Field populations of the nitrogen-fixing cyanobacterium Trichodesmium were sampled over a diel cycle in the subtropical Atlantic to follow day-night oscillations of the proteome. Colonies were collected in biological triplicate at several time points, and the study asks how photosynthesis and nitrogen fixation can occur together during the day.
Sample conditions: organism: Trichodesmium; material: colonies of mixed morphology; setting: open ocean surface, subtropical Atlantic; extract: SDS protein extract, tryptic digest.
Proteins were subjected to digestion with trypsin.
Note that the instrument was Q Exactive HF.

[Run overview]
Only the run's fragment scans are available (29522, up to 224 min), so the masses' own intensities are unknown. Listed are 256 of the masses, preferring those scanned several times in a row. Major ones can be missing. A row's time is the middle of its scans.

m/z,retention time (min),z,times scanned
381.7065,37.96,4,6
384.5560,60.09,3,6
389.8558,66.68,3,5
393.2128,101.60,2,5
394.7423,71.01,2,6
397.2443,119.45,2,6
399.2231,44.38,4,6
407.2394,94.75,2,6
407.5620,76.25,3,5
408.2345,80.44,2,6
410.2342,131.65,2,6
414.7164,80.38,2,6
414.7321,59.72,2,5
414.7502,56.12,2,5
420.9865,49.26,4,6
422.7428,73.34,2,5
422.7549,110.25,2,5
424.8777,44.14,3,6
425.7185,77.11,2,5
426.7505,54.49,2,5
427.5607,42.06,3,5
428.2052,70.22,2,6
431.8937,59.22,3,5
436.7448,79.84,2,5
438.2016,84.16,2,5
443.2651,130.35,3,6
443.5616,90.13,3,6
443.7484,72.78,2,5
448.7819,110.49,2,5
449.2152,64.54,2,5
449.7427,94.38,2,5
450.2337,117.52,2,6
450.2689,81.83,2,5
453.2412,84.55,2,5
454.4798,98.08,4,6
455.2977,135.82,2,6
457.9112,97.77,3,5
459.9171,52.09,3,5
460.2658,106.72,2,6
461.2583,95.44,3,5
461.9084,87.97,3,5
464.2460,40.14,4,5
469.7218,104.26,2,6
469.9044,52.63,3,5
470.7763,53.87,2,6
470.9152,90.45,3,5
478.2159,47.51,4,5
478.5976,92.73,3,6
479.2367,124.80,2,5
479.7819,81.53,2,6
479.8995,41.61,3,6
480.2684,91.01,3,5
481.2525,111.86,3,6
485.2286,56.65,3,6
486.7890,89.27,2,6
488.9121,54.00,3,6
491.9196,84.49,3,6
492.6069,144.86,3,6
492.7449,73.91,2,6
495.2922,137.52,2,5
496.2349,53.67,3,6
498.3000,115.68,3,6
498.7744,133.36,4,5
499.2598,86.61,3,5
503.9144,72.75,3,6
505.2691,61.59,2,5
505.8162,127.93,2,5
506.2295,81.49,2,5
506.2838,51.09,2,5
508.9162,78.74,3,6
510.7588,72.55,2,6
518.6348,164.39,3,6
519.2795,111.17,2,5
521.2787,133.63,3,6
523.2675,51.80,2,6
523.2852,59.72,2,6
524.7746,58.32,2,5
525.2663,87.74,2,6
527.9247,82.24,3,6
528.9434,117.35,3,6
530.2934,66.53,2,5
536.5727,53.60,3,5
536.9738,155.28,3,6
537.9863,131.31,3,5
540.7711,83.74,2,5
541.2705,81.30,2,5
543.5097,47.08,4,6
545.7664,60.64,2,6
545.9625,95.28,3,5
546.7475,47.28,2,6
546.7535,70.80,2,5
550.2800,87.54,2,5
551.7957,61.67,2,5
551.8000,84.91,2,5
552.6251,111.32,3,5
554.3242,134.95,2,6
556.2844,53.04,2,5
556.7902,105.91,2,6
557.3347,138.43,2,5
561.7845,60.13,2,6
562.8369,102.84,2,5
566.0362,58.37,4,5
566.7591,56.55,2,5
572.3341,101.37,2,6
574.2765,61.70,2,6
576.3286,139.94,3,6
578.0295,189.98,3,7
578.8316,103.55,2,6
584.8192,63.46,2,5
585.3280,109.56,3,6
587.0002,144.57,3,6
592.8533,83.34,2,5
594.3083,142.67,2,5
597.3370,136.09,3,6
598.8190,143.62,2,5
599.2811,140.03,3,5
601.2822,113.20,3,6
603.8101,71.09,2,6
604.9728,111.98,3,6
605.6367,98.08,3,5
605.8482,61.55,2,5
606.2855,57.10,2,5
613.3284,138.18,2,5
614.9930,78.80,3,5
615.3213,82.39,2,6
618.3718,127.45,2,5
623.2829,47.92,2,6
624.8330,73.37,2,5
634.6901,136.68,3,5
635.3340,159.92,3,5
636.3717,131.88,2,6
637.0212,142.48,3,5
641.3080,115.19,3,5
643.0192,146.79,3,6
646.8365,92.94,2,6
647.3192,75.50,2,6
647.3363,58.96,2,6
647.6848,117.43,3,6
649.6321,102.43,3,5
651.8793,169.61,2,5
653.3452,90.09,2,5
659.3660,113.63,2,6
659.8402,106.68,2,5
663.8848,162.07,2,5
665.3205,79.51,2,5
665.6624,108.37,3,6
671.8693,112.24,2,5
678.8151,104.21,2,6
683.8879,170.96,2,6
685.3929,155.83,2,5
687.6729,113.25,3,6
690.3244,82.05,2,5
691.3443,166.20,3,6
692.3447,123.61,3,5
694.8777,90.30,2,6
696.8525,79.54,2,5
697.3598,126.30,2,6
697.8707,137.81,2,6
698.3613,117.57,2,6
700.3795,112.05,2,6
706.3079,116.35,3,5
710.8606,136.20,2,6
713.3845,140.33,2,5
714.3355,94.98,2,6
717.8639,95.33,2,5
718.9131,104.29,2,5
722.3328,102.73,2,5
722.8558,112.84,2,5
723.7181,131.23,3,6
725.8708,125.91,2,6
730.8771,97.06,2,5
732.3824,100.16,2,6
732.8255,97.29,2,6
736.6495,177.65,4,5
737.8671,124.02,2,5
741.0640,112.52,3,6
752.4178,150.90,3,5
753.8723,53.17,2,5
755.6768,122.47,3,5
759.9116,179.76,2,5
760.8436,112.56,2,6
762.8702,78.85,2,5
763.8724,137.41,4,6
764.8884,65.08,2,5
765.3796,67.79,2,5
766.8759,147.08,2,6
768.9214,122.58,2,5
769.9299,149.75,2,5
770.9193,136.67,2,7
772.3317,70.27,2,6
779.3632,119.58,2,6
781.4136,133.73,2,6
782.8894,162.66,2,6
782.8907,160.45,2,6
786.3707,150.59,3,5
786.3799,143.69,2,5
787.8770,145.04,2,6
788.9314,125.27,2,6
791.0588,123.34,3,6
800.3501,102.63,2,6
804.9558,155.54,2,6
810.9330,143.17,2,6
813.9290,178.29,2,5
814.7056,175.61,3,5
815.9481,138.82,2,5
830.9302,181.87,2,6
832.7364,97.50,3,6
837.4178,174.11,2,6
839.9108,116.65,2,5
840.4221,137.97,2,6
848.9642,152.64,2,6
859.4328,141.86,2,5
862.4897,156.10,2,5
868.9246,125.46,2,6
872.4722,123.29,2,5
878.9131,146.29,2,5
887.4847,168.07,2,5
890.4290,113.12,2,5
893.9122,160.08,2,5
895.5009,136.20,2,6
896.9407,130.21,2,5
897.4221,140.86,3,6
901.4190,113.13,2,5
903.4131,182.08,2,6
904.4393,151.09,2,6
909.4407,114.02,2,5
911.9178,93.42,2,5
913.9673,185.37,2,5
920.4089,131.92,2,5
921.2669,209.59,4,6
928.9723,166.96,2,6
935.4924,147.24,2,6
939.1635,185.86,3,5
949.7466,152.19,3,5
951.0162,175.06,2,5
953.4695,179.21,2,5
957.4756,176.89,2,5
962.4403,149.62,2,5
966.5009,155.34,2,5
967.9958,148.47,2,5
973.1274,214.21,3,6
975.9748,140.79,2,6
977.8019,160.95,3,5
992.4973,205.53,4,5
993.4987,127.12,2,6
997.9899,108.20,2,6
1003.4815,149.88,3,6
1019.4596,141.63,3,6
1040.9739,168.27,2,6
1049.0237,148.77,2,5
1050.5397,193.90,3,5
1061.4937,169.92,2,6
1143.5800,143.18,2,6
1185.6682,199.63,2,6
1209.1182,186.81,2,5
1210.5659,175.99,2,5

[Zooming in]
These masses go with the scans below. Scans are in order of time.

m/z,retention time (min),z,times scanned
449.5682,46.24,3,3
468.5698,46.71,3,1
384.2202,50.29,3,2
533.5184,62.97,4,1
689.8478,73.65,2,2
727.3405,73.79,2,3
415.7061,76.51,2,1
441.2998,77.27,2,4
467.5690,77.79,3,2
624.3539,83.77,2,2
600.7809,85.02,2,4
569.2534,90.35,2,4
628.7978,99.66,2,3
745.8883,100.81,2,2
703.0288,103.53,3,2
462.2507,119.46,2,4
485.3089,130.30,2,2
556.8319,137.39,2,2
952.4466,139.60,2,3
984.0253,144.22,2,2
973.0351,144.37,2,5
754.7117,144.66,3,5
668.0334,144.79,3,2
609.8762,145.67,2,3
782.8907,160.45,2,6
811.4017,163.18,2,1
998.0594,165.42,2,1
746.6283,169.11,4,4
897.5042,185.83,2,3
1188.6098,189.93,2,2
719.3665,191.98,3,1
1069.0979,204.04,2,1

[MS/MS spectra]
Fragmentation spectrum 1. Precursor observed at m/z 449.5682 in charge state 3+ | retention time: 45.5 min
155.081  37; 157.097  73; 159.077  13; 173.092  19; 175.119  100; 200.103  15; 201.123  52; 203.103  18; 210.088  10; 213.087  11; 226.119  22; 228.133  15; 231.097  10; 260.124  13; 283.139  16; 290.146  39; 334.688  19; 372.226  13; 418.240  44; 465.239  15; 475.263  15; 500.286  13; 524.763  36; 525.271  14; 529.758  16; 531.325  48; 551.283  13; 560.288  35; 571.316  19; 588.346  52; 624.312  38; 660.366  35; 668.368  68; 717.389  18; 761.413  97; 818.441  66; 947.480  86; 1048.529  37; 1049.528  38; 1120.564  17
Top hit: VGAATE(cam)TELKDR, low, 40% / VGAATETELK(cam)DR, very low, 15% / VGAATETE(cam)LKDR, very low, 15%
The site of the modification is ambiguous.
Fragment assignments for the first candidate:
155.081  37 int AT-H2O; 157.097  73 b2; 159.077  13 ?; 173.092  19 int AT; 175.119  100 y1; 200.103  15 int GAA; 201.123  52 ?; 203.103  18 int TE-CO; 210.088  10 ?; 213.087  11 int TE-H2O; 226.119  22 ?; 228.133  15 b3; 231.097  10 int TE; 260.124  13 ?; 283.139  16 ?; 290.146  39 y2; 334.688  19 ?; 372.226  13 ?; 418.240  44 y3; 465.239  15 y7-H2O 2+; 475.263  15 ?; 500.286  13 ?; 524.763  36 y8 2+; 525.271  14 ?; 529.758  16 ?; 531.325  48 y4; 551.283  13 y9-H2O 2+; 560.288  35 y9 2+; 571.316  19 ?; 588.346  52 ?; 624.312  38 y11 2+; 660.366  35 y5; 668.368  68 ?; 717.389  18 ?; 761.413  97 y6; 818.441  66 ?; 947.480  86 y7; 1048.529  37 y8; 1049.528  38 y8 13C; 1120.564  17 ?

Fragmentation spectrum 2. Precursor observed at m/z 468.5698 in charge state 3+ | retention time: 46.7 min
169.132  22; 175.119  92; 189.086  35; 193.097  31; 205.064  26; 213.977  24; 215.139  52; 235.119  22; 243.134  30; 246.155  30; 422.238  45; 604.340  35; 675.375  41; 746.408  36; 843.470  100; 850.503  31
Top hit: LEGM(ox)NPAASVKDR, very high, 99%
Fragment assignments:
169.132  22 ?; 175.119  92 y1; 189.086  35 ?; 193.097  31 ?; 205.064  26 int GM(ox); 213.977  24 ?; 215.139  52 a2; 235.119  22 ?; 243.134  30 b2; 246.155  30 ?; 422.238  45 y8 2+; 604.340  35 y5; 675.375  41 y6; 746.408  36 y7; 843.470  100 y8; 850.503  31 ?

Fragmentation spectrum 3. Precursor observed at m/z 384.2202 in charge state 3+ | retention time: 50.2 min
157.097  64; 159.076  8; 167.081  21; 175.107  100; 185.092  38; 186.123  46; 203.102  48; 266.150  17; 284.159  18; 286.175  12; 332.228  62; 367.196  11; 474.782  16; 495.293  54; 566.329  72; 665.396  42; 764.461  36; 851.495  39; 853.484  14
Top hit: TTPSVVAYGKK, very high, 99%
Fragment assignments:
157.097  64 ?; 159.076  8 ?; 167.081  21 ?; 175.107  100 a2; 185.092  38 b2-H2O; 186.123  46 int GK; 203.102  48 b2; 266.150  17 int PSV-H2O; 284.159  18 int PSV; 286.175  12 int SVV; 332.228  62 y3; 367.196  11 ?; 474.782  16 y9 2+; 495.293  54 y4; 566.329  72 y5; 665.396  42 y6; 764.461  36 y7; 851.495  39 y8; 853.484  14 ?

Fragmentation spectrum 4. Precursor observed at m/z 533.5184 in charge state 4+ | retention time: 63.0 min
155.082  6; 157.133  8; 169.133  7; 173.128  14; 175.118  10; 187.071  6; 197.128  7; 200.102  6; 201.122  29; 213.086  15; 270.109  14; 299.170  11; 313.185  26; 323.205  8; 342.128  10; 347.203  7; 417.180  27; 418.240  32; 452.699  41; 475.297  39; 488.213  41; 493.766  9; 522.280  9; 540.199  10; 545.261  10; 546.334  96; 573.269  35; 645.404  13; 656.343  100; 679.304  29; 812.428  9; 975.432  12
Top hit: ADTHDVHGAALGPDEVAATRK, very high, 99%
Fragment assignments:
155.082  6 int GP; 157.133  8 ?; 169.133  7 ?; 173.128  14 ?; 175.118  10 ?; 187.071  6 b2; 197.128  7 ?; 200.102  6 int GAA; 201.122  29 ?; 213.086  15 int PD; 270.109  14 b3-H2O; 299.170  11 ?; 313.185  26 int GAAL; 323.205  8 y6 2+; 342.128  10 int PDE; 347.203  7 ?; 417.180  27 b8 2+; 418.240  32 ?; 452.699  41 b9 2+; 475.297  39 y4; 488.213  41 b10 2+; 493.766  9 y9 2+; 522.280  9 y10 2+; 540.199  10 b5; 545.261  10 ?; 546.334  96 y5; 573.269  35 b12 2+; 645.404  13 y6; 656.343  100 ?; 679.304  29 b14 2+; 812.428  9 ?; 975.432  12 b10

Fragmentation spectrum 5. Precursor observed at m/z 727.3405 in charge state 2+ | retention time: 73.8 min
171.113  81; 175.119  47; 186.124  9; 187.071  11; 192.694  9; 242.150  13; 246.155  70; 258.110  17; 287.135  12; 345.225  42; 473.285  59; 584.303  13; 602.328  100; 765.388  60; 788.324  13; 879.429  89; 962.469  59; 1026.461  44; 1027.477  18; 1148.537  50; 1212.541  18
Top hit: LGAGEM(ox)NYEQVAR, very high, 99%
Fragment assignments:
171.113  81 b2; 175.119  47 y1; 186.124  9 ?; 187.071  11 int GE; 192.694  9 ?; 242.150  13 b3; 246.155  70 y2; 258.110  17 int EQ; 287.135  12 ?; 345.225  42 y3; 473.285  59 y4; 584.303  13 ?; 602.328  100 y5; 765.388  60 y6; 788.324  13 ?; 879.429  89 y7; 962.469  59 y8-CH4SO; 1026.461  44 y8; 1027.477  18 ?; 1148.537  50 y10-CH4SO; 1212.541  18 y10

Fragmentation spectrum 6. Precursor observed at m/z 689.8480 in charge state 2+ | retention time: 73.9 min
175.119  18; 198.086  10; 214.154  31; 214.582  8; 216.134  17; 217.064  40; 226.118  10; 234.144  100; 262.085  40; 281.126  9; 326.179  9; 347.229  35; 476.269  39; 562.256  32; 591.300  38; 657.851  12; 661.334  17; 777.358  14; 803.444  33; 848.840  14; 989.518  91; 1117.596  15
Top hit: M(ox)NKGELVDEISK, very high, 99%
Fragment assignments:
175.119  18 ?; 198.086  10 b2-CH4SO; 214.154  31 ?; 214.582  8 ?; 216.134  17 y2-H2O; 217.064  40 ?; 226.118  10 ?; 234.144  100 y2; 262.085  40 b2; 281.126  9 ?; 326.179  9 b3-CH4SO; 347.229  35 y3; 476.269  39 y4; 562.256  32 ?; 591.300  38 y5; 657.851  12 p-CH4SO 2+; 661.334  17 ?; 777.358  14 ?; 803.444  33 y7; 848.840  14 ?; 989.518  91 y9; 1117.596  15 y10

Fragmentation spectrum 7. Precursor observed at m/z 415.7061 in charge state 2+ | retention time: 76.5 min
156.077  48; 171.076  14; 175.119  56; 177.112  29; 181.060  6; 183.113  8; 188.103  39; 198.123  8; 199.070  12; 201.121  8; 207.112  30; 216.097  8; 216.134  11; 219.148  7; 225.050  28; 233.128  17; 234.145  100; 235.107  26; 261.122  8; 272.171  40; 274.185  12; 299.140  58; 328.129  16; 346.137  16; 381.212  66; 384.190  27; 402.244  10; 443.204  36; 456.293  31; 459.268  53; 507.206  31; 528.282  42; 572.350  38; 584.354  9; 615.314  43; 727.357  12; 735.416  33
Top hit: no confident match

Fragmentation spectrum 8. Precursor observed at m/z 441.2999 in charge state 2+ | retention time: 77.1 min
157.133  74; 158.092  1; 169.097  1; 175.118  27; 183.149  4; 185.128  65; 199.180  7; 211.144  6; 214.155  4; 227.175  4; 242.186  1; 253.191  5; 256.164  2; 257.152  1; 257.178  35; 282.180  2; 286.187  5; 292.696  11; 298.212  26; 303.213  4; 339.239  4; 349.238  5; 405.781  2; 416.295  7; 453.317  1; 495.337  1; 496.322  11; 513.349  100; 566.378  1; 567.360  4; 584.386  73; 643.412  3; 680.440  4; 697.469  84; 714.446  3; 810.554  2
Top hit: ALLAPLKR, very high, 99%
Fragment assignments:
157.133  74 a2; 158.092  1 y1-NH3; 169.097  1 int AP; 175.118  27 y1; 183.149  4 int PL-CO; 185.128  65 b2; 199.180  7 int LL-CO; 211.144  6 int PL; 214.155  4 ?; 227.175  4 int LL; 242.186  1 int LK; 253.191  5 ?; 256.164  2 ?; 257.152  1 ?; 257.178  35 y4 2+; 282.180  2 int LAP; 286.187  5 y2-NH3; 292.696  11 y5 2+; 298.212  26 b3; 303.213  4 y2; 339.239  4 int PLK; 349.238  5 y6 2+; 405.781  2 y7 2+; 416.295  7 y3; 453.317  1 ?; 495.337  1 y4-H2O; 496.322  11 y4-NH3; 513.349  100 y4; 566.378  1 ?; 567.360  4 y5-NH3; 584.386  73 y5; 643.412  3 ?; 680.440  4 y6-NH3; 697.469  84 y6; 714.446  3 ?; 810.554  2 y7

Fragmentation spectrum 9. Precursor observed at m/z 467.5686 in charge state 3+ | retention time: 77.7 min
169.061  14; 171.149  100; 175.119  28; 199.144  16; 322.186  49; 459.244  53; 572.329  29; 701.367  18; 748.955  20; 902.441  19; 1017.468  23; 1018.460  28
Top hit: VVGQDSNEIHFR, very high, 99%
Fragment assignments:
169.061  14 ?; 171.149  100 a2; 175.119  28 y1; 199.144  16 b2; 322.186  49 y2; 459.244  53 y3; 572.329  29 y4; 701.367  18 y5; 748.955  20 ?; 902.441  19 y7; 1017.468  23 y8; 1018.460  28 ?

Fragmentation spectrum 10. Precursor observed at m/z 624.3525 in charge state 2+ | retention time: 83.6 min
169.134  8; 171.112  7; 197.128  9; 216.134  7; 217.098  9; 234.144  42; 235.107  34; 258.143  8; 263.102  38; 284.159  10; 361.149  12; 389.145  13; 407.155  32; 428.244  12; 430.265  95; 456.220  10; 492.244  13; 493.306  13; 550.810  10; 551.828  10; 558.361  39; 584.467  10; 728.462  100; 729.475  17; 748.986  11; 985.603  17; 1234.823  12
Top hit: FDSGIGIKPVSK, very high, 99%
Fragment assignments:
169.134  8 int PV-CO; 171.112  7 int GI; 197.128  9 int PV; 216.134  7 y2-H2O; 217.098  9 ?; 234.144  42 y2; 235.107  34 a2; 258.143  8 int SGI; 263.102  38 b2; 284.159  10 int PVS; 361.149  12 ?; 389.145  13 b4-H2O; 407.155  32 b4; 428.244  12 ?; 430.265  95 y4; 456.220  10 ?; 492.244  13 ?; 493.306  13 y10 2+; 550.810  10 y11 2+; 551.828  10 ?; 558.361  39 y5; 584.467  10 ?; 728.462  100 y7; 729.475  17 ?; 748.986  11 ?; 985.603  17 y10; 1234.823  12 ?

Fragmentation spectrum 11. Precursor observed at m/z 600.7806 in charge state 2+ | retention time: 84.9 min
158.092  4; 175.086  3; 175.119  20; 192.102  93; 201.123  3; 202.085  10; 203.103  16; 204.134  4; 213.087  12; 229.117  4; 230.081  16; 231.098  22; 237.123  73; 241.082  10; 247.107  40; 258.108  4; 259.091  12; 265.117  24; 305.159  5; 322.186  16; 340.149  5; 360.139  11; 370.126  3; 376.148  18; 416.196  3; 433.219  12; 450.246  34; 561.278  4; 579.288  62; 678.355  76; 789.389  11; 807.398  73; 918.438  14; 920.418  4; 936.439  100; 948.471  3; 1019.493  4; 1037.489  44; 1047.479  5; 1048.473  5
Top hit: YTEEVEQFR, very high, 99%
Fragment assignments:
158.092  4 y1-NH3; 175.086  3 ?; 175.119  20 y1; 192.102  93 ?; 201.123  3 int EV-CO; 202.085  10 ?; 203.103  16 int TE-CO; 204.134  4 ?; 213.087  12 int TE-H2O; 229.117  4 int EV; 230.081  16 ?; 231.098  22 int TE; 237.123  73 a2; 241.082  10 int EE-H2O; 247.107  40 b2-H2O; 258.108  4 int EQ; 259.091  12 int EE; 265.117  24 b2; 305.159  5 y2-NH3; 322.186  16 y2; 340.149  5 ?; 360.139  11 int TEE; 370.126  3 ?; 376.148  18 b3-H2O; 416.196  3 ?; 433.219  12 y3-NH3; 450.246  34 y3; 561.278  4 y4-H2O; 579.288  62 y4; 678.355  76 y5; 789.389  11 y6-H2O; 807.398  73 y6; 918.438  14 y7-H2O; 920.418  4 ?; 936.439  100 y7; 948.471  3 ?; 1019.493  4 ?; 1037.489  44 y8; 1047.479  5 ?; 1048.473  5 ?

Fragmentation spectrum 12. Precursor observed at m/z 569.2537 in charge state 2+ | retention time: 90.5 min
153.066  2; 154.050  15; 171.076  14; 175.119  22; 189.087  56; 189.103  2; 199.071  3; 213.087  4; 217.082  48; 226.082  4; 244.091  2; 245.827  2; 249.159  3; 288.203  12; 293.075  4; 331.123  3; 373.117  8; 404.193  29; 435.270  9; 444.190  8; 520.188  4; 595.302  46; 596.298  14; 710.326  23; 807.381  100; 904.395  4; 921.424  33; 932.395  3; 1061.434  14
Top hit: SENPDC(cam)FIR, very high, 99%
Fragment assignments:
153.066  2 ?; 154.050  15 ?; 171.076  14 ?; 175.119  22 y1; 189.087  56 a2; 189.103  2 ?; 199.071  3 b2-H2O; 213.087  4 int PD; 217.082  48 b2; 226.082  4 int EN-H2O; 244.091  2 int EN; 245.827  2 ?; 249.159  3 ?; 288.203  12 y2; 293.075  4 ?; 331.123  3 b3; 373.117  8 int PDC(cam); 404.193  29 y6 2+; 435.270  9 y3; 444.190  8 ?; 520.188  4 int PDC(cam)F; 595.302  46 y4; 596.298  14 ?; 710.326  23 y5; 807.381  100 y6; 904.395  4 y7-NH3; 921.424  33 y7; 932.395  3 ?; 1061.434  14 ?

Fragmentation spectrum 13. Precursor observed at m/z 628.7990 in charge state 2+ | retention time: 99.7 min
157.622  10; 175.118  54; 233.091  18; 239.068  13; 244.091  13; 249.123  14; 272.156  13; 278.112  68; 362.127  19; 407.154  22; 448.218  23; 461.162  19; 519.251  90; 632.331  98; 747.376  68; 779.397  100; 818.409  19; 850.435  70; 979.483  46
Top hit: YNEAFLAASDR, very high, 99%
Fragment assignments:
157.622  10 ?; 175.118  54 y1; 233.091  18 ?; 239.068  13 ?; 244.091  13 int NE; 249.123  14 ?; 272.156  13 ?; 278.112  68 b2; 362.127  19 ?; 407.154  22 b3; 448.218  23 y4; 461.162  19 b4-NH3; 519.251  90 y5; 632.331  98 y6; 747.376  68 ?; 779.397  100 y7; 818.409  19 ?; 850.435  70 y8; 979.483  46 y9

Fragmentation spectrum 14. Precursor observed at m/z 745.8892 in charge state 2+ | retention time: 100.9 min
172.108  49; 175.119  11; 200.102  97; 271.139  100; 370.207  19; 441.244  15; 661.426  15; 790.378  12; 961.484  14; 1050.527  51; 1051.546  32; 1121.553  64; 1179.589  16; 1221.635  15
Top hit: (cam)-AAAVAFINNTASQR, low, 40%
Fragment assignments:
172.108  49 a2; 175.119  11 y1; 200.102  97 b2; 271.139  100 b3; 370.207  19 b4; 441.244  15 b5; 661.426  15 ?; 790.378  12 y7; 961.484  14 ?; 1050.527  51 y9; 1051.546  32 ?; 1121.553  64 ?; 1179.589  16 ?; 1221.635  15 ?

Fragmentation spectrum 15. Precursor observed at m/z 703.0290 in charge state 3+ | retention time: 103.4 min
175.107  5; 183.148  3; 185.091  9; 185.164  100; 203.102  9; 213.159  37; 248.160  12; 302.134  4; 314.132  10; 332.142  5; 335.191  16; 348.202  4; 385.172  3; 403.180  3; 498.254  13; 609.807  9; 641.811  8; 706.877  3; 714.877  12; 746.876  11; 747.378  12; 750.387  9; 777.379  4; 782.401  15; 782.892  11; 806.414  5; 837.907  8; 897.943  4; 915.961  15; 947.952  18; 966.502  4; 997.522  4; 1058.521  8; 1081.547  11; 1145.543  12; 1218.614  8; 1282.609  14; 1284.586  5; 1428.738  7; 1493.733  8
Top hit: IVTTEAPIHSSNVM(ox)LYSTK, very high, 99%
Fragment assignments:
175.107  5 int TT-CO; 183.148  3 ?; 185.091  9 int TT-H2O; 185.164  100 a2; 203.102  9 int TT; 213.159  37 b2; 248.160  12 y2; 302.134  4 int TEA; 314.132  10 int TTE-H2O; 332.142  5 int TTE; 335.191  16 y3; 348.202  4 int PIH; 385.172  3 ?; 403.180  3 int TTEA; 498.254  13 y4; 609.807  9 y11-CH4SO 2+; 641.811  8 y11 2+; 706.877  3 ?; 714.877  12 y13-CH4SO 2+; 746.876  11 y13 2+; 747.378  12 y13 2+ 13C; 750.387  9 ?; 777.379  4 ?; 782.401  15 y14 2+; 782.892  11 ?; 806.414  5 ?; 837.907  8 y15-H2O 2+; 897.943  4 ?; 915.961  15 y17-CH4SO 2+; 947.952  18 y17 2+; 966.502  4 ?; 997.522  4 ?; 1058.521  8 y9; 1081.547  11 y10-CH4SO; 1145.543  12 y10; 1218.614  8 y11-CH4SO; 1282.609  14 y11; 1284.586  5 ?; 1428.738  7 y13-CH4SO; 1493.733  8 ?

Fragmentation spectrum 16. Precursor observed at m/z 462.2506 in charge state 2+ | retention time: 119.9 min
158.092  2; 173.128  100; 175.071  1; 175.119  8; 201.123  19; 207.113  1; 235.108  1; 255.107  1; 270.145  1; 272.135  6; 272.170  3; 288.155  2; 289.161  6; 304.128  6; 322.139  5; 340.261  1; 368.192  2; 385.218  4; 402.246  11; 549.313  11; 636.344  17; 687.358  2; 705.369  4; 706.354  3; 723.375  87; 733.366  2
Top hit: SLSSFLNR, very high, 99%
Fragment assignments:
158.092  2 y1-NH3; 173.128  100 a2; 175.071  1 int SS; 175.119  8 y1; 201.123  19 b2; 207.113  1 int SF-CO; 235.108  1 int SF; 255.107  1 ?; 270.145  1 b3-H2O; 272.135  6 y2-NH3; 272.170  3 ?; 288.155  2 b3; 289.161  6 y2; 304.128  6 int SSF-H2O; 322.139  5 int SSF; 340.261  1 ?; 368.192  2 ?; 385.218  4 y3-NH3; 402.246  11 y3; 549.313  11 y4; 636.344  17 y5; 687.358  2 ?; 705.369  4 y6-H2O; 706.354  3 y6-NH3; 723.375  87 y6; 733.366  2 ?

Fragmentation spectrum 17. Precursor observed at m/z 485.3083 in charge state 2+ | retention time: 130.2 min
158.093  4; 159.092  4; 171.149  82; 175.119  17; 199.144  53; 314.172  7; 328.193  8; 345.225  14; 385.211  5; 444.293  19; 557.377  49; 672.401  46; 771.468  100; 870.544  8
Top hit: VVVDVIGIR, very high, 98%
Fragment assignments:
158.093  4 y1-NH3; 159.092  4 ?; 171.149  82 a2; 175.119  17 y1; 199.144  53 b2; 314.172  7 int VVD; 328.193  8 y3-NH3; 345.225  14 y3; 385.211  5 int DVIG; 444.293  19 ?; 557.377  49 y5; 672.401  46 y6; 771.468  100 y7; 870.544  8 y8

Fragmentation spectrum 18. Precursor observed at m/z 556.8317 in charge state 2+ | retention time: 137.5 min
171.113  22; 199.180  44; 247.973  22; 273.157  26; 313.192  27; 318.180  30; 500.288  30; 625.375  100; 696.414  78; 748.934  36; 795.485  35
Top hit: IGFVAHLLSR, very high, 99%
Fragment assignments:
171.113  22 b2; 199.180  44 ?; 247.973  22 ?; 273.157  26 ?; 313.192  27 y5 2+; 318.180  30 b3; 500.288  30 y9 2+; 625.375  100 y5; 696.414  78 y6; 748.934  36 ?; 795.485  35 y7

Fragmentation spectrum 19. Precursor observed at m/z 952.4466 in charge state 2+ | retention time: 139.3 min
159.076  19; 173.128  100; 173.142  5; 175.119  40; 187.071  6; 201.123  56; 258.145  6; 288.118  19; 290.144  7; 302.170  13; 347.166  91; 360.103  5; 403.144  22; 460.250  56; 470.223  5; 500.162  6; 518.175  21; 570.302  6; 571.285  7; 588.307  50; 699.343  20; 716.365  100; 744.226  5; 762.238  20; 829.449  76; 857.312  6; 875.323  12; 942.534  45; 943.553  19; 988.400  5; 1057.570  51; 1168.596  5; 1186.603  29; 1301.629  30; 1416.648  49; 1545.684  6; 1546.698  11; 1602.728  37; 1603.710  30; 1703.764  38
Top hit: TVTGEDDEDLIQQIGDR, very high, 99%
Fragment assignments:
159.076  19 int TG; 173.128  100 a2; 173.142  5 ?; 175.119  40 y1; 187.071  6 int GE; 201.123  56 b2; 258.145  6 int VTG; 288.118  19 int TGE; 290.144  7 y2; 302.170  13 b3; 347.166  91 y3; 360.103  5 int EDD; 403.144  22 int TGED; 460.250  56 y4; 470.223  5 b5-H2O; 500.162  6 ?; 518.175  21 ?; 570.302  6 y5-H2O; 571.285  7 y5-NH3; 588.307  50 y5; 699.343  20 y6-NH3; 716.365  100 y6; 744.226  5 ?; 762.238  20 ?; 829.449  76 y7; 857.312  6 ?; 875.323  12 ?; 942.534  45 y8; 943.553  19 ?; 988.400  5 ?; 1057.570  51 ?; 1168.596  5 y10-H2O; 1186.603  29 y10; 1301.629  30 y11; 1416.648  49 y12; 1545.684  6 y13; 1546.698  11 y13 13C; 1602.728  37 y14; 1603.710  30 ?; 1703.764  38 y15

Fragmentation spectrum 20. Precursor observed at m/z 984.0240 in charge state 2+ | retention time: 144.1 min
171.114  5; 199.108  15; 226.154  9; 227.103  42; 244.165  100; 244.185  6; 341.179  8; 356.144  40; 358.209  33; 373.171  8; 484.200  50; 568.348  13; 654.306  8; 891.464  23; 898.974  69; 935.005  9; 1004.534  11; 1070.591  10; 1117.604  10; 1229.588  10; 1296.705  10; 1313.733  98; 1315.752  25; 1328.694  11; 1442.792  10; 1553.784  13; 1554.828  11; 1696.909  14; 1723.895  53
Top hit: VAPEEQPVLLTEAPLNPK, carrying a sodium ion in place of a proton (+21.982 Da) at an undetermined site, high, 90%
Fragment assignments:
171.114  5 b2; 199.108  15 int PE-CO; 226.154  9 y2-H2O; 227.103  42 int PE; 244.165  100 y2; 244.185  6 ?; 341.179  8 y3-NH3; 356.144  40 int PEE; 358.209  33 y3; 373.171  8 ?; 484.200  50 ?; 568.348  13 y5; 654.306  8 b6; 891.464  23 y8; 898.974  69 y16 2+; 935.005  9 ?; 1004.534  11 y9; 1070.591  10 ?; 1117.604  10 y10; 1229.588  10 ?; 1296.705  10 y12-NH3; 1313.733  98 y12; 1315.752  25 ?; 1328.694  11 b12; 1442.792  10 ?; 1553.784  13 ?; 1554.828  11 ?; 1696.909  14 ?; 1723.895  53 b16

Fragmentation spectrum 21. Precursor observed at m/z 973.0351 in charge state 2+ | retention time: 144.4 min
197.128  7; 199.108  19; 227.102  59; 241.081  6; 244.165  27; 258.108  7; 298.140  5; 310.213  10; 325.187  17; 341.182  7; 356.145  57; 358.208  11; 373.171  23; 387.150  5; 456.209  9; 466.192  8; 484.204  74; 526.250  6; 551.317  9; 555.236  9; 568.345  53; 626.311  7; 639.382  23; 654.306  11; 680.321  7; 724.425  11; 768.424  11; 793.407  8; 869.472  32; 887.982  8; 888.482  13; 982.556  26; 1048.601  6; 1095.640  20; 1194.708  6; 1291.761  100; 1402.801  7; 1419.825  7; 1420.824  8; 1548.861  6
Relative to scan 20, this peptide measures about 21.98 Da lighter. Shared peaks include scan 20's b6, y2, y3 and y5. Shifted by that mass, divided by the ion's charge: that scan's y8 to 869.472, y9 to 982.556, y10 to 1095.640, y12 to 1291.761, y16 2+ to 887.982.
Top hit: VAPEEQPVLLTEAPLNPK, very high, 99%
Fragment assignments:
197.128  7 int PV; 199.108  19 int PE-CO; 227.102  59 int PE; 241.081  6 ?; 244.165  27 y2; 258.108  7 int EQ; 298.140  5 int APE; 310.213  10 int PVL; 325.187  17 int QPV; 341.182  7 y3-NH3; 356.145  57 int PEE; 358.208  11 y3; 373.171  23 ?; 387.150  5 int EEQ; 456.209  9 ?; 466.192  8 ?; 484.204  74 int PEEQ; 526.250  6 b5; 551.317  9 y5-NH3; 555.236  9 ?; 568.345  53 y5; 626.311  7 a6; 639.382  23 y6; 654.306  11 b6; 680.321  7 int PEEQPV; 724.425  11 ?; 768.424  11 y7; 793.407  8 ?; 869.472  32 y8; 887.982  8 y16 2+; 888.482  13 y16 2+ 13C; 982.556  26 y9; 1048.601  6 ?; 1095.640  20 y10; 1194.708  6 y11; 1291.761  100 y12; 1402.801  7 y13-NH3; 1419.825  7 y13; 1420.824  8 y13 13C; 1548.861  6 y14

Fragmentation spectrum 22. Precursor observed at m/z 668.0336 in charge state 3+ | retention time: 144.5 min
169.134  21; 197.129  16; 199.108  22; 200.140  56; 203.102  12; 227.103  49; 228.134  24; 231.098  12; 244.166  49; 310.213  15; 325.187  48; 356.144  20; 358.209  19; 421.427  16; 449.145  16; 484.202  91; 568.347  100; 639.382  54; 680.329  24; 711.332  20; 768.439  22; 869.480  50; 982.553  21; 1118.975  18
Compared with scan 21, this peptide measures about 57.02 Da heavier. The peaks in common include that scan's y2, y3, y5, y6, y8 and y9. Moved by the same mass: that scan's b6 to 711.332.
Top hit: (cam)-VAPEEQPVLLTEAPLNPK, moderate, 70%
Fragment assignments:
169.134  21 int PV-CO; 197.129  16 int PV; 199.108  22 int PE-CO; 200.140  56 a2; 203.102  12 int TE-CO; 227.103  49 int PE; 228.134  24 b2; 231.098  12 int TE; 244.166  49 y2; 310.213  15 int PVL; 325.187  48 b3; 356.144  20 int PEE; 358.209  19 y3; 421.427  16 ?; 449.145  16 ?; 484.202  91 int PEEQ; 568.347  100 y5; 639.382  54 y6; 680.329  24 int PEEQPV; 711.332  20 b6; 768.439  22 ?; 869.480  50 y8; 982.553  21 y9; 1118.975  18 ?

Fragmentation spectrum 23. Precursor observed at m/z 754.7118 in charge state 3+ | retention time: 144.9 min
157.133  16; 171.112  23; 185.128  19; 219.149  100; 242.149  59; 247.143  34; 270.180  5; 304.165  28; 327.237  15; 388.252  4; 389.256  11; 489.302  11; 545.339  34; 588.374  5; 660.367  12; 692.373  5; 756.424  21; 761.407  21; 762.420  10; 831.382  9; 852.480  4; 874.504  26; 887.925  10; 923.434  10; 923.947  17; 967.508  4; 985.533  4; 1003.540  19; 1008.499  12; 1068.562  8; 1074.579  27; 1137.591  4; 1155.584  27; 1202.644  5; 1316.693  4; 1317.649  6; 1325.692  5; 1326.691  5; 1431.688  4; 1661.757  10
Top hit: no reliable match

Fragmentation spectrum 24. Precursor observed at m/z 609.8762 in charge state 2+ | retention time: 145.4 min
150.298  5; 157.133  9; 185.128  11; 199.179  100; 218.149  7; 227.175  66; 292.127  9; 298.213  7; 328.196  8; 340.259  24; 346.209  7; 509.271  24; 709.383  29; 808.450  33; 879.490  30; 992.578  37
Top hit: IILAVSIYQAK, very high, 99%
Fragment assignments:
150.298  5 ?; 157.133  9 int LA-CO; 185.128  11 int LA; 199.179  100 a2; 218.149  7 y2; 227.175  66 b2; 292.127  9 int YQ; 298.213  7 int ILA; 328.196  8 y3-H2O; 340.259  24 b3; 346.209  7 y3; 509.271  24 y4; 709.383  29 y6; 808.450  33 y7; 879.490  30 y8; 992.578  37 y9

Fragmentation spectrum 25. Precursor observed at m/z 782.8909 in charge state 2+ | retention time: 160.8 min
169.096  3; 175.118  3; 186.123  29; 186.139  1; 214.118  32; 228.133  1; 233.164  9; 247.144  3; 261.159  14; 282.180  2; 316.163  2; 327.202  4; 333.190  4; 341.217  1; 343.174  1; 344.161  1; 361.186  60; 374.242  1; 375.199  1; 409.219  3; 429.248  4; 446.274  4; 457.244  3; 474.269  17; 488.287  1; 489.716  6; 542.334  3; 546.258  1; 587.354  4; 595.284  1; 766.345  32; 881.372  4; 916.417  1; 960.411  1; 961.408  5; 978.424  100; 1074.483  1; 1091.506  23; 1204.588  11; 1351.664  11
Top hit: NVFLLPDGNGEFSR, very high, 99%
Fragment assignments:
169.096  3 ?; 175.118  3 y1; 186.123  29 a2; 186.139  1 ?; 214.118  32 b2; 228.133  1 ?; 233.164  9 int FL-CO; 247.144  3 int VF; 261.159  14 int FL; 282.180  2 ?; 316.163  2 ?; 327.202  4 ?; 333.190  4 a3; 341.217  1 ?; 343.174  1 b3-H2O; 344.161  1 b3-NH3; 361.186  60 b3; 374.242  1 int FLL; 375.199  1 ?; 409.219  3 y3; 429.248  4 ?; 446.274  4 a4; 457.244  3 b4-NH3; 474.269  17 b4; 488.287  1 ?; 489.716  6 y9 2+; 542.334  3 ?; 546.258  1 y10 2+; 587.354  4 b5; 595.284  1 y5; 766.345  32 y7; 881.372  4 y8; 916.417  1 ?; 960.411  1 y9-H2O; 961.408  5 ?; 978.424  100 y9; 1074.483  1 y10-NH3; 1091.506  23 y10; 1204.588  11 y11; 1351.664  11 y12

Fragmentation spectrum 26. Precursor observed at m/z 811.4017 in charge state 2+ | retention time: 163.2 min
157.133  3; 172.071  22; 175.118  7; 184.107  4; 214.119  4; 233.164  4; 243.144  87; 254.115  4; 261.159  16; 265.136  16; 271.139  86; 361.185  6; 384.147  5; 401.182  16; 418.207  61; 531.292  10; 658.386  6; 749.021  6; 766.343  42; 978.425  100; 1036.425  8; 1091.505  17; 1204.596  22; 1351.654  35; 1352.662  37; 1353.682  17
Relative to scan 25, this peptide measures about 57.02 Da heavier. Shared peaks include scan 25's y1, y7, y9, y10, y11 and y12. Moved by the same mass: scan 25's b2 to 271.139, b3 to 418.207, b4 to 531.292.
Top hit: (cam)-NVFLLPDGNGEFSR, moderate, 80%
Fragment assignments:
157.133  3 ?; 172.071  22 b1; 175.118  7 y1; 184.107  4 ?; 214.119  4 ?; 233.164  4 int FL-CO; 243.144  87 a2; 254.115  4 b2-NH3; 261.159  16 int FL; 265.136  16 ?; 271.139  86 b2; 361.185  6 ?; 384.147  5 int PDGN; 401.182  16 b3-NH3; 418.207  61 b3; 531.292  10 b4; 658.386  6 ?; 749.021  6 ?; 766.343  42 y7; 978.425  100 y9; 1036.425  8 ?; 1091.505  17 y10; 1204.596  22 y11; 1351.654  35 y12; 1352.662  37 y12 13C; 1353.682  17 ?

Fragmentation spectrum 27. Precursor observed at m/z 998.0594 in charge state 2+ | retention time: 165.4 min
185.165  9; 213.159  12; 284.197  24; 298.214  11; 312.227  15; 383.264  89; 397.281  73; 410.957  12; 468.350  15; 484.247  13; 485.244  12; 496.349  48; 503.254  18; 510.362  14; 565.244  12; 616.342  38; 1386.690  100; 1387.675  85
Top hit: LVVALLPDESAATVIQNNK, high, 90%
Fragment assignments:
185.165  9 a2; 213.159  12 b2; 284.197  24 int VAL; 298.214  11 int ALL; 312.227  15 b3; 383.264  89 b4; 397.281  73 int VALL; 410.957  12 ?; 468.350  15 a5; 484.247  13 ?; 485.244  12 y4-H2O; 496.349  48 b5; 503.254  18 y4; 510.362  14 ?; 565.244  12 ?; 616.342  38 y5; 1386.690  100 y13; 1387.675  85 ?

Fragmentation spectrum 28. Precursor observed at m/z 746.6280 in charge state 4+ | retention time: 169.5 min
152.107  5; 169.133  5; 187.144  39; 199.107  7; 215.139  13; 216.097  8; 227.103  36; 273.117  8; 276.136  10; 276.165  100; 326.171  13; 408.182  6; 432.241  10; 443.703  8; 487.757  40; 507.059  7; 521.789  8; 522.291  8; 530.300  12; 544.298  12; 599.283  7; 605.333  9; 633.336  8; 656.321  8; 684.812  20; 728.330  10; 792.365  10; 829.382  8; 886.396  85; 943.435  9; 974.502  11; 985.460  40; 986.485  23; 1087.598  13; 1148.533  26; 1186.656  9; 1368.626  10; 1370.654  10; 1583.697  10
Top hit: LTPEVVAHVNQLVSQGYYVGTEHADTR, high, 90%
Fragment assignments:
152.107  5 ?; 169.133  5 ?; 187.144  39 a2; 199.107  7 int TP; 215.139  13 b2; 216.097  8 int SQ; 227.103  36 int PE; 273.117  8 int SQG; 276.136  10 ?; 276.165  100 y2; 326.171  13 int PEV; 408.182  6 ?; 432.241  10 ?; 443.703  8 y8 2+; 487.757  40 ?; 507.059  7 ?; 521.789  8 b10-H2O 2+; 522.291  8 b5-H2O; 530.300  12 ?; 544.298  12 ?; 599.283  7 y5; 605.333  9 ?; 633.336  8 int PEVVAH; 656.321  8 ?; 684.812  20 y12 2+; 728.330  10 y6; 792.365  10 y14 2+; 829.382  8 y7; 886.396  85 y8; 943.435  9 ?; 974.502  11 ?; 985.460  40 y9; 986.485  23 ?; 1087.598  13 ?; 1148.533  26 y10; 1186.656  9 ?; 1368.626  10 y12; 1370.654  10 ?; 1583.697  10 y14

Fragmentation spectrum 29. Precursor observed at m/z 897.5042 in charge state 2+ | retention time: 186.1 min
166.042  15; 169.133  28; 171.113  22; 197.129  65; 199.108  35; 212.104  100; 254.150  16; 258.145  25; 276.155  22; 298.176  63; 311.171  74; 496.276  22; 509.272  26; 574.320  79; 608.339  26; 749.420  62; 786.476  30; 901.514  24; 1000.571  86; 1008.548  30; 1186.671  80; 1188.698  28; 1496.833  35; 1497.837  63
Top hit: VPTPNVSVVDLVAQVEK, very high, 99%
Fragment assignments:
166.042  15 ?; 169.133  28 a2; 171.113  22 int VA; 197.129  65 b2; 199.108  35 int PT; 212.104  100 int PN; 254.150  16 ?; 258.145  25 y2-H2O; 276.155  22 y2; 298.176  63 b3; 311.171  74 int PNV; 496.276  22 ?; 509.272  26 b5; 574.320  79 y5; 608.339  26 b6; 749.420  62 ?; 786.476  30 y7; 901.514  24 ?; 1000.571  86 y9; 1008.548  30 b10; 1186.671  80 y11; 1188.698  28 ?; 1496.833  35 y14; 1497.837  63 y14 13C

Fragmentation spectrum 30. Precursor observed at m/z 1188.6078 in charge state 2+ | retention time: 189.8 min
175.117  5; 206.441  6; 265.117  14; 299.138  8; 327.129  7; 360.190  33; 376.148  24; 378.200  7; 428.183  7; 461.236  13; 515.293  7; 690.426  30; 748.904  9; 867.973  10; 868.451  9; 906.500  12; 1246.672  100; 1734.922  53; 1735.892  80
Top hit: LTYYTPDYIPKDTDLLAAFR, high, 90%
Fragment assignments:
175.117  5 y1; 206.441  6 ?; 265.117  14 int TY; 299.138  8 int YY-CO; 327.129  7 int YY; 360.190  33 b3-H2O; 376.148  24 int PDY; 378.200  7 b3; 428.183  7 int TYY; 461.236  13 ?; 515.293  7 ?; 690.426  30 y6; 748.904  9 ?; 867.973  10 ?; 868.451  9 ?; 906.500  12 y8; 1246.672  100 y11; 1734.922  53 ?; 1735.892  80 ?

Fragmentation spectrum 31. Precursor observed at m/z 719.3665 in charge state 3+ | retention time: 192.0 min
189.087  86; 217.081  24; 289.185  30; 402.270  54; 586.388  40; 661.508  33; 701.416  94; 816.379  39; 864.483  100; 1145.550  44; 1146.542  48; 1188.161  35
Top hit: not identified

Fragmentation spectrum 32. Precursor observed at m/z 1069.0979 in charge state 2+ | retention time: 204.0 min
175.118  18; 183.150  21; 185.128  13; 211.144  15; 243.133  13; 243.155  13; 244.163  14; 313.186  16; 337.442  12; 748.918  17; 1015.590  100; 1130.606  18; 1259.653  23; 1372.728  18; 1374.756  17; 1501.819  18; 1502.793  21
Top hit: ALQPILELEDPEAALIFVR, high, 90%
Fragment assignments:
175.118  18 y1; 183.150  21 int PI-CO; 185.128  13 b2; 211.144  15 int PI; 243.133  13 int LE; 243.155  13 ?; 244.163  14 ?; 313.186  16 b3; 337.442  12 ?; 748.918  17 ?; 1015.590  100 y9; 1130.606  18 y10; 1259.653  23 y11; 1372.728  18 y12; 1374.756  17 ?; 1501.819  18 ?; 1502.793  21 ?

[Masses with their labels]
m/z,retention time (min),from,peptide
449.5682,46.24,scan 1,VGAATE(cam)TELKDR (only a guess)
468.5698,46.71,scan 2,LEGM(ox)NPAASVKDR
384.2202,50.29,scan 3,TTPSVVAYGKK
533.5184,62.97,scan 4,ADTHDVHGAALGPDEVAATRK
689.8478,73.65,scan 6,M(ox)NKGELVDEISK
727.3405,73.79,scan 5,LGAGEM(ox)NYEQVAR
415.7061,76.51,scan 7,unlabelled
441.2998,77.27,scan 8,ALLAPLKR
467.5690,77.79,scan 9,VVGQDSNEIHFR
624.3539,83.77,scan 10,FDSGIGIKPVSK
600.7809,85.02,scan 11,YTEEVEQFR
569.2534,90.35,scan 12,SENPDC(cam)FIR
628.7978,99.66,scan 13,YNEAFLAASDR
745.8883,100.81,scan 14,(cam)-AAAVAFINNTASQR (only a guess)
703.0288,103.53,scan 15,IVTTEAPIHSSNVM(ox)LYSTK
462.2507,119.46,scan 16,SLSSFLNR
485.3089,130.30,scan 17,VVVDVIGIR
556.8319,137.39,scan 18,IGFVAHLLSR
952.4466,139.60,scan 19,TVTGEDDEDLIQQIGDR
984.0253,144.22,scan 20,"VAPEEQPVLLTEAPLNPK plus a sodium ion in place of a proton (+21.982 Da), site not determined"
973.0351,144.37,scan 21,VAPEEQPVLLTEAPLNPK
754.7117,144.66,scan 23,unlabelled
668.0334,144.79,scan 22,(cam)-VAPEEQPVLLTEAPLNPK (uncertain)
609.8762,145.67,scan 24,IILAVSIYQAK
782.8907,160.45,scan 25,NVFLLPDGNGEFSR
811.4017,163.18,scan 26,(cam)-NVFLLPDGNGEFSR (uncertain)
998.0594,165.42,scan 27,LVVALLPDESAATVIQNNK
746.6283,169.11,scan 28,LTPEVVAHVNQLVSQGYYVGTEHADTR
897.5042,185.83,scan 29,VPTPNVSVVDLVAQVEK
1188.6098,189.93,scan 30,LTYYTPDYIPKDTDLLAAFR
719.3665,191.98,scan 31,unlabelled
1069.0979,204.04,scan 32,ALQPILELEDPEAALIFVR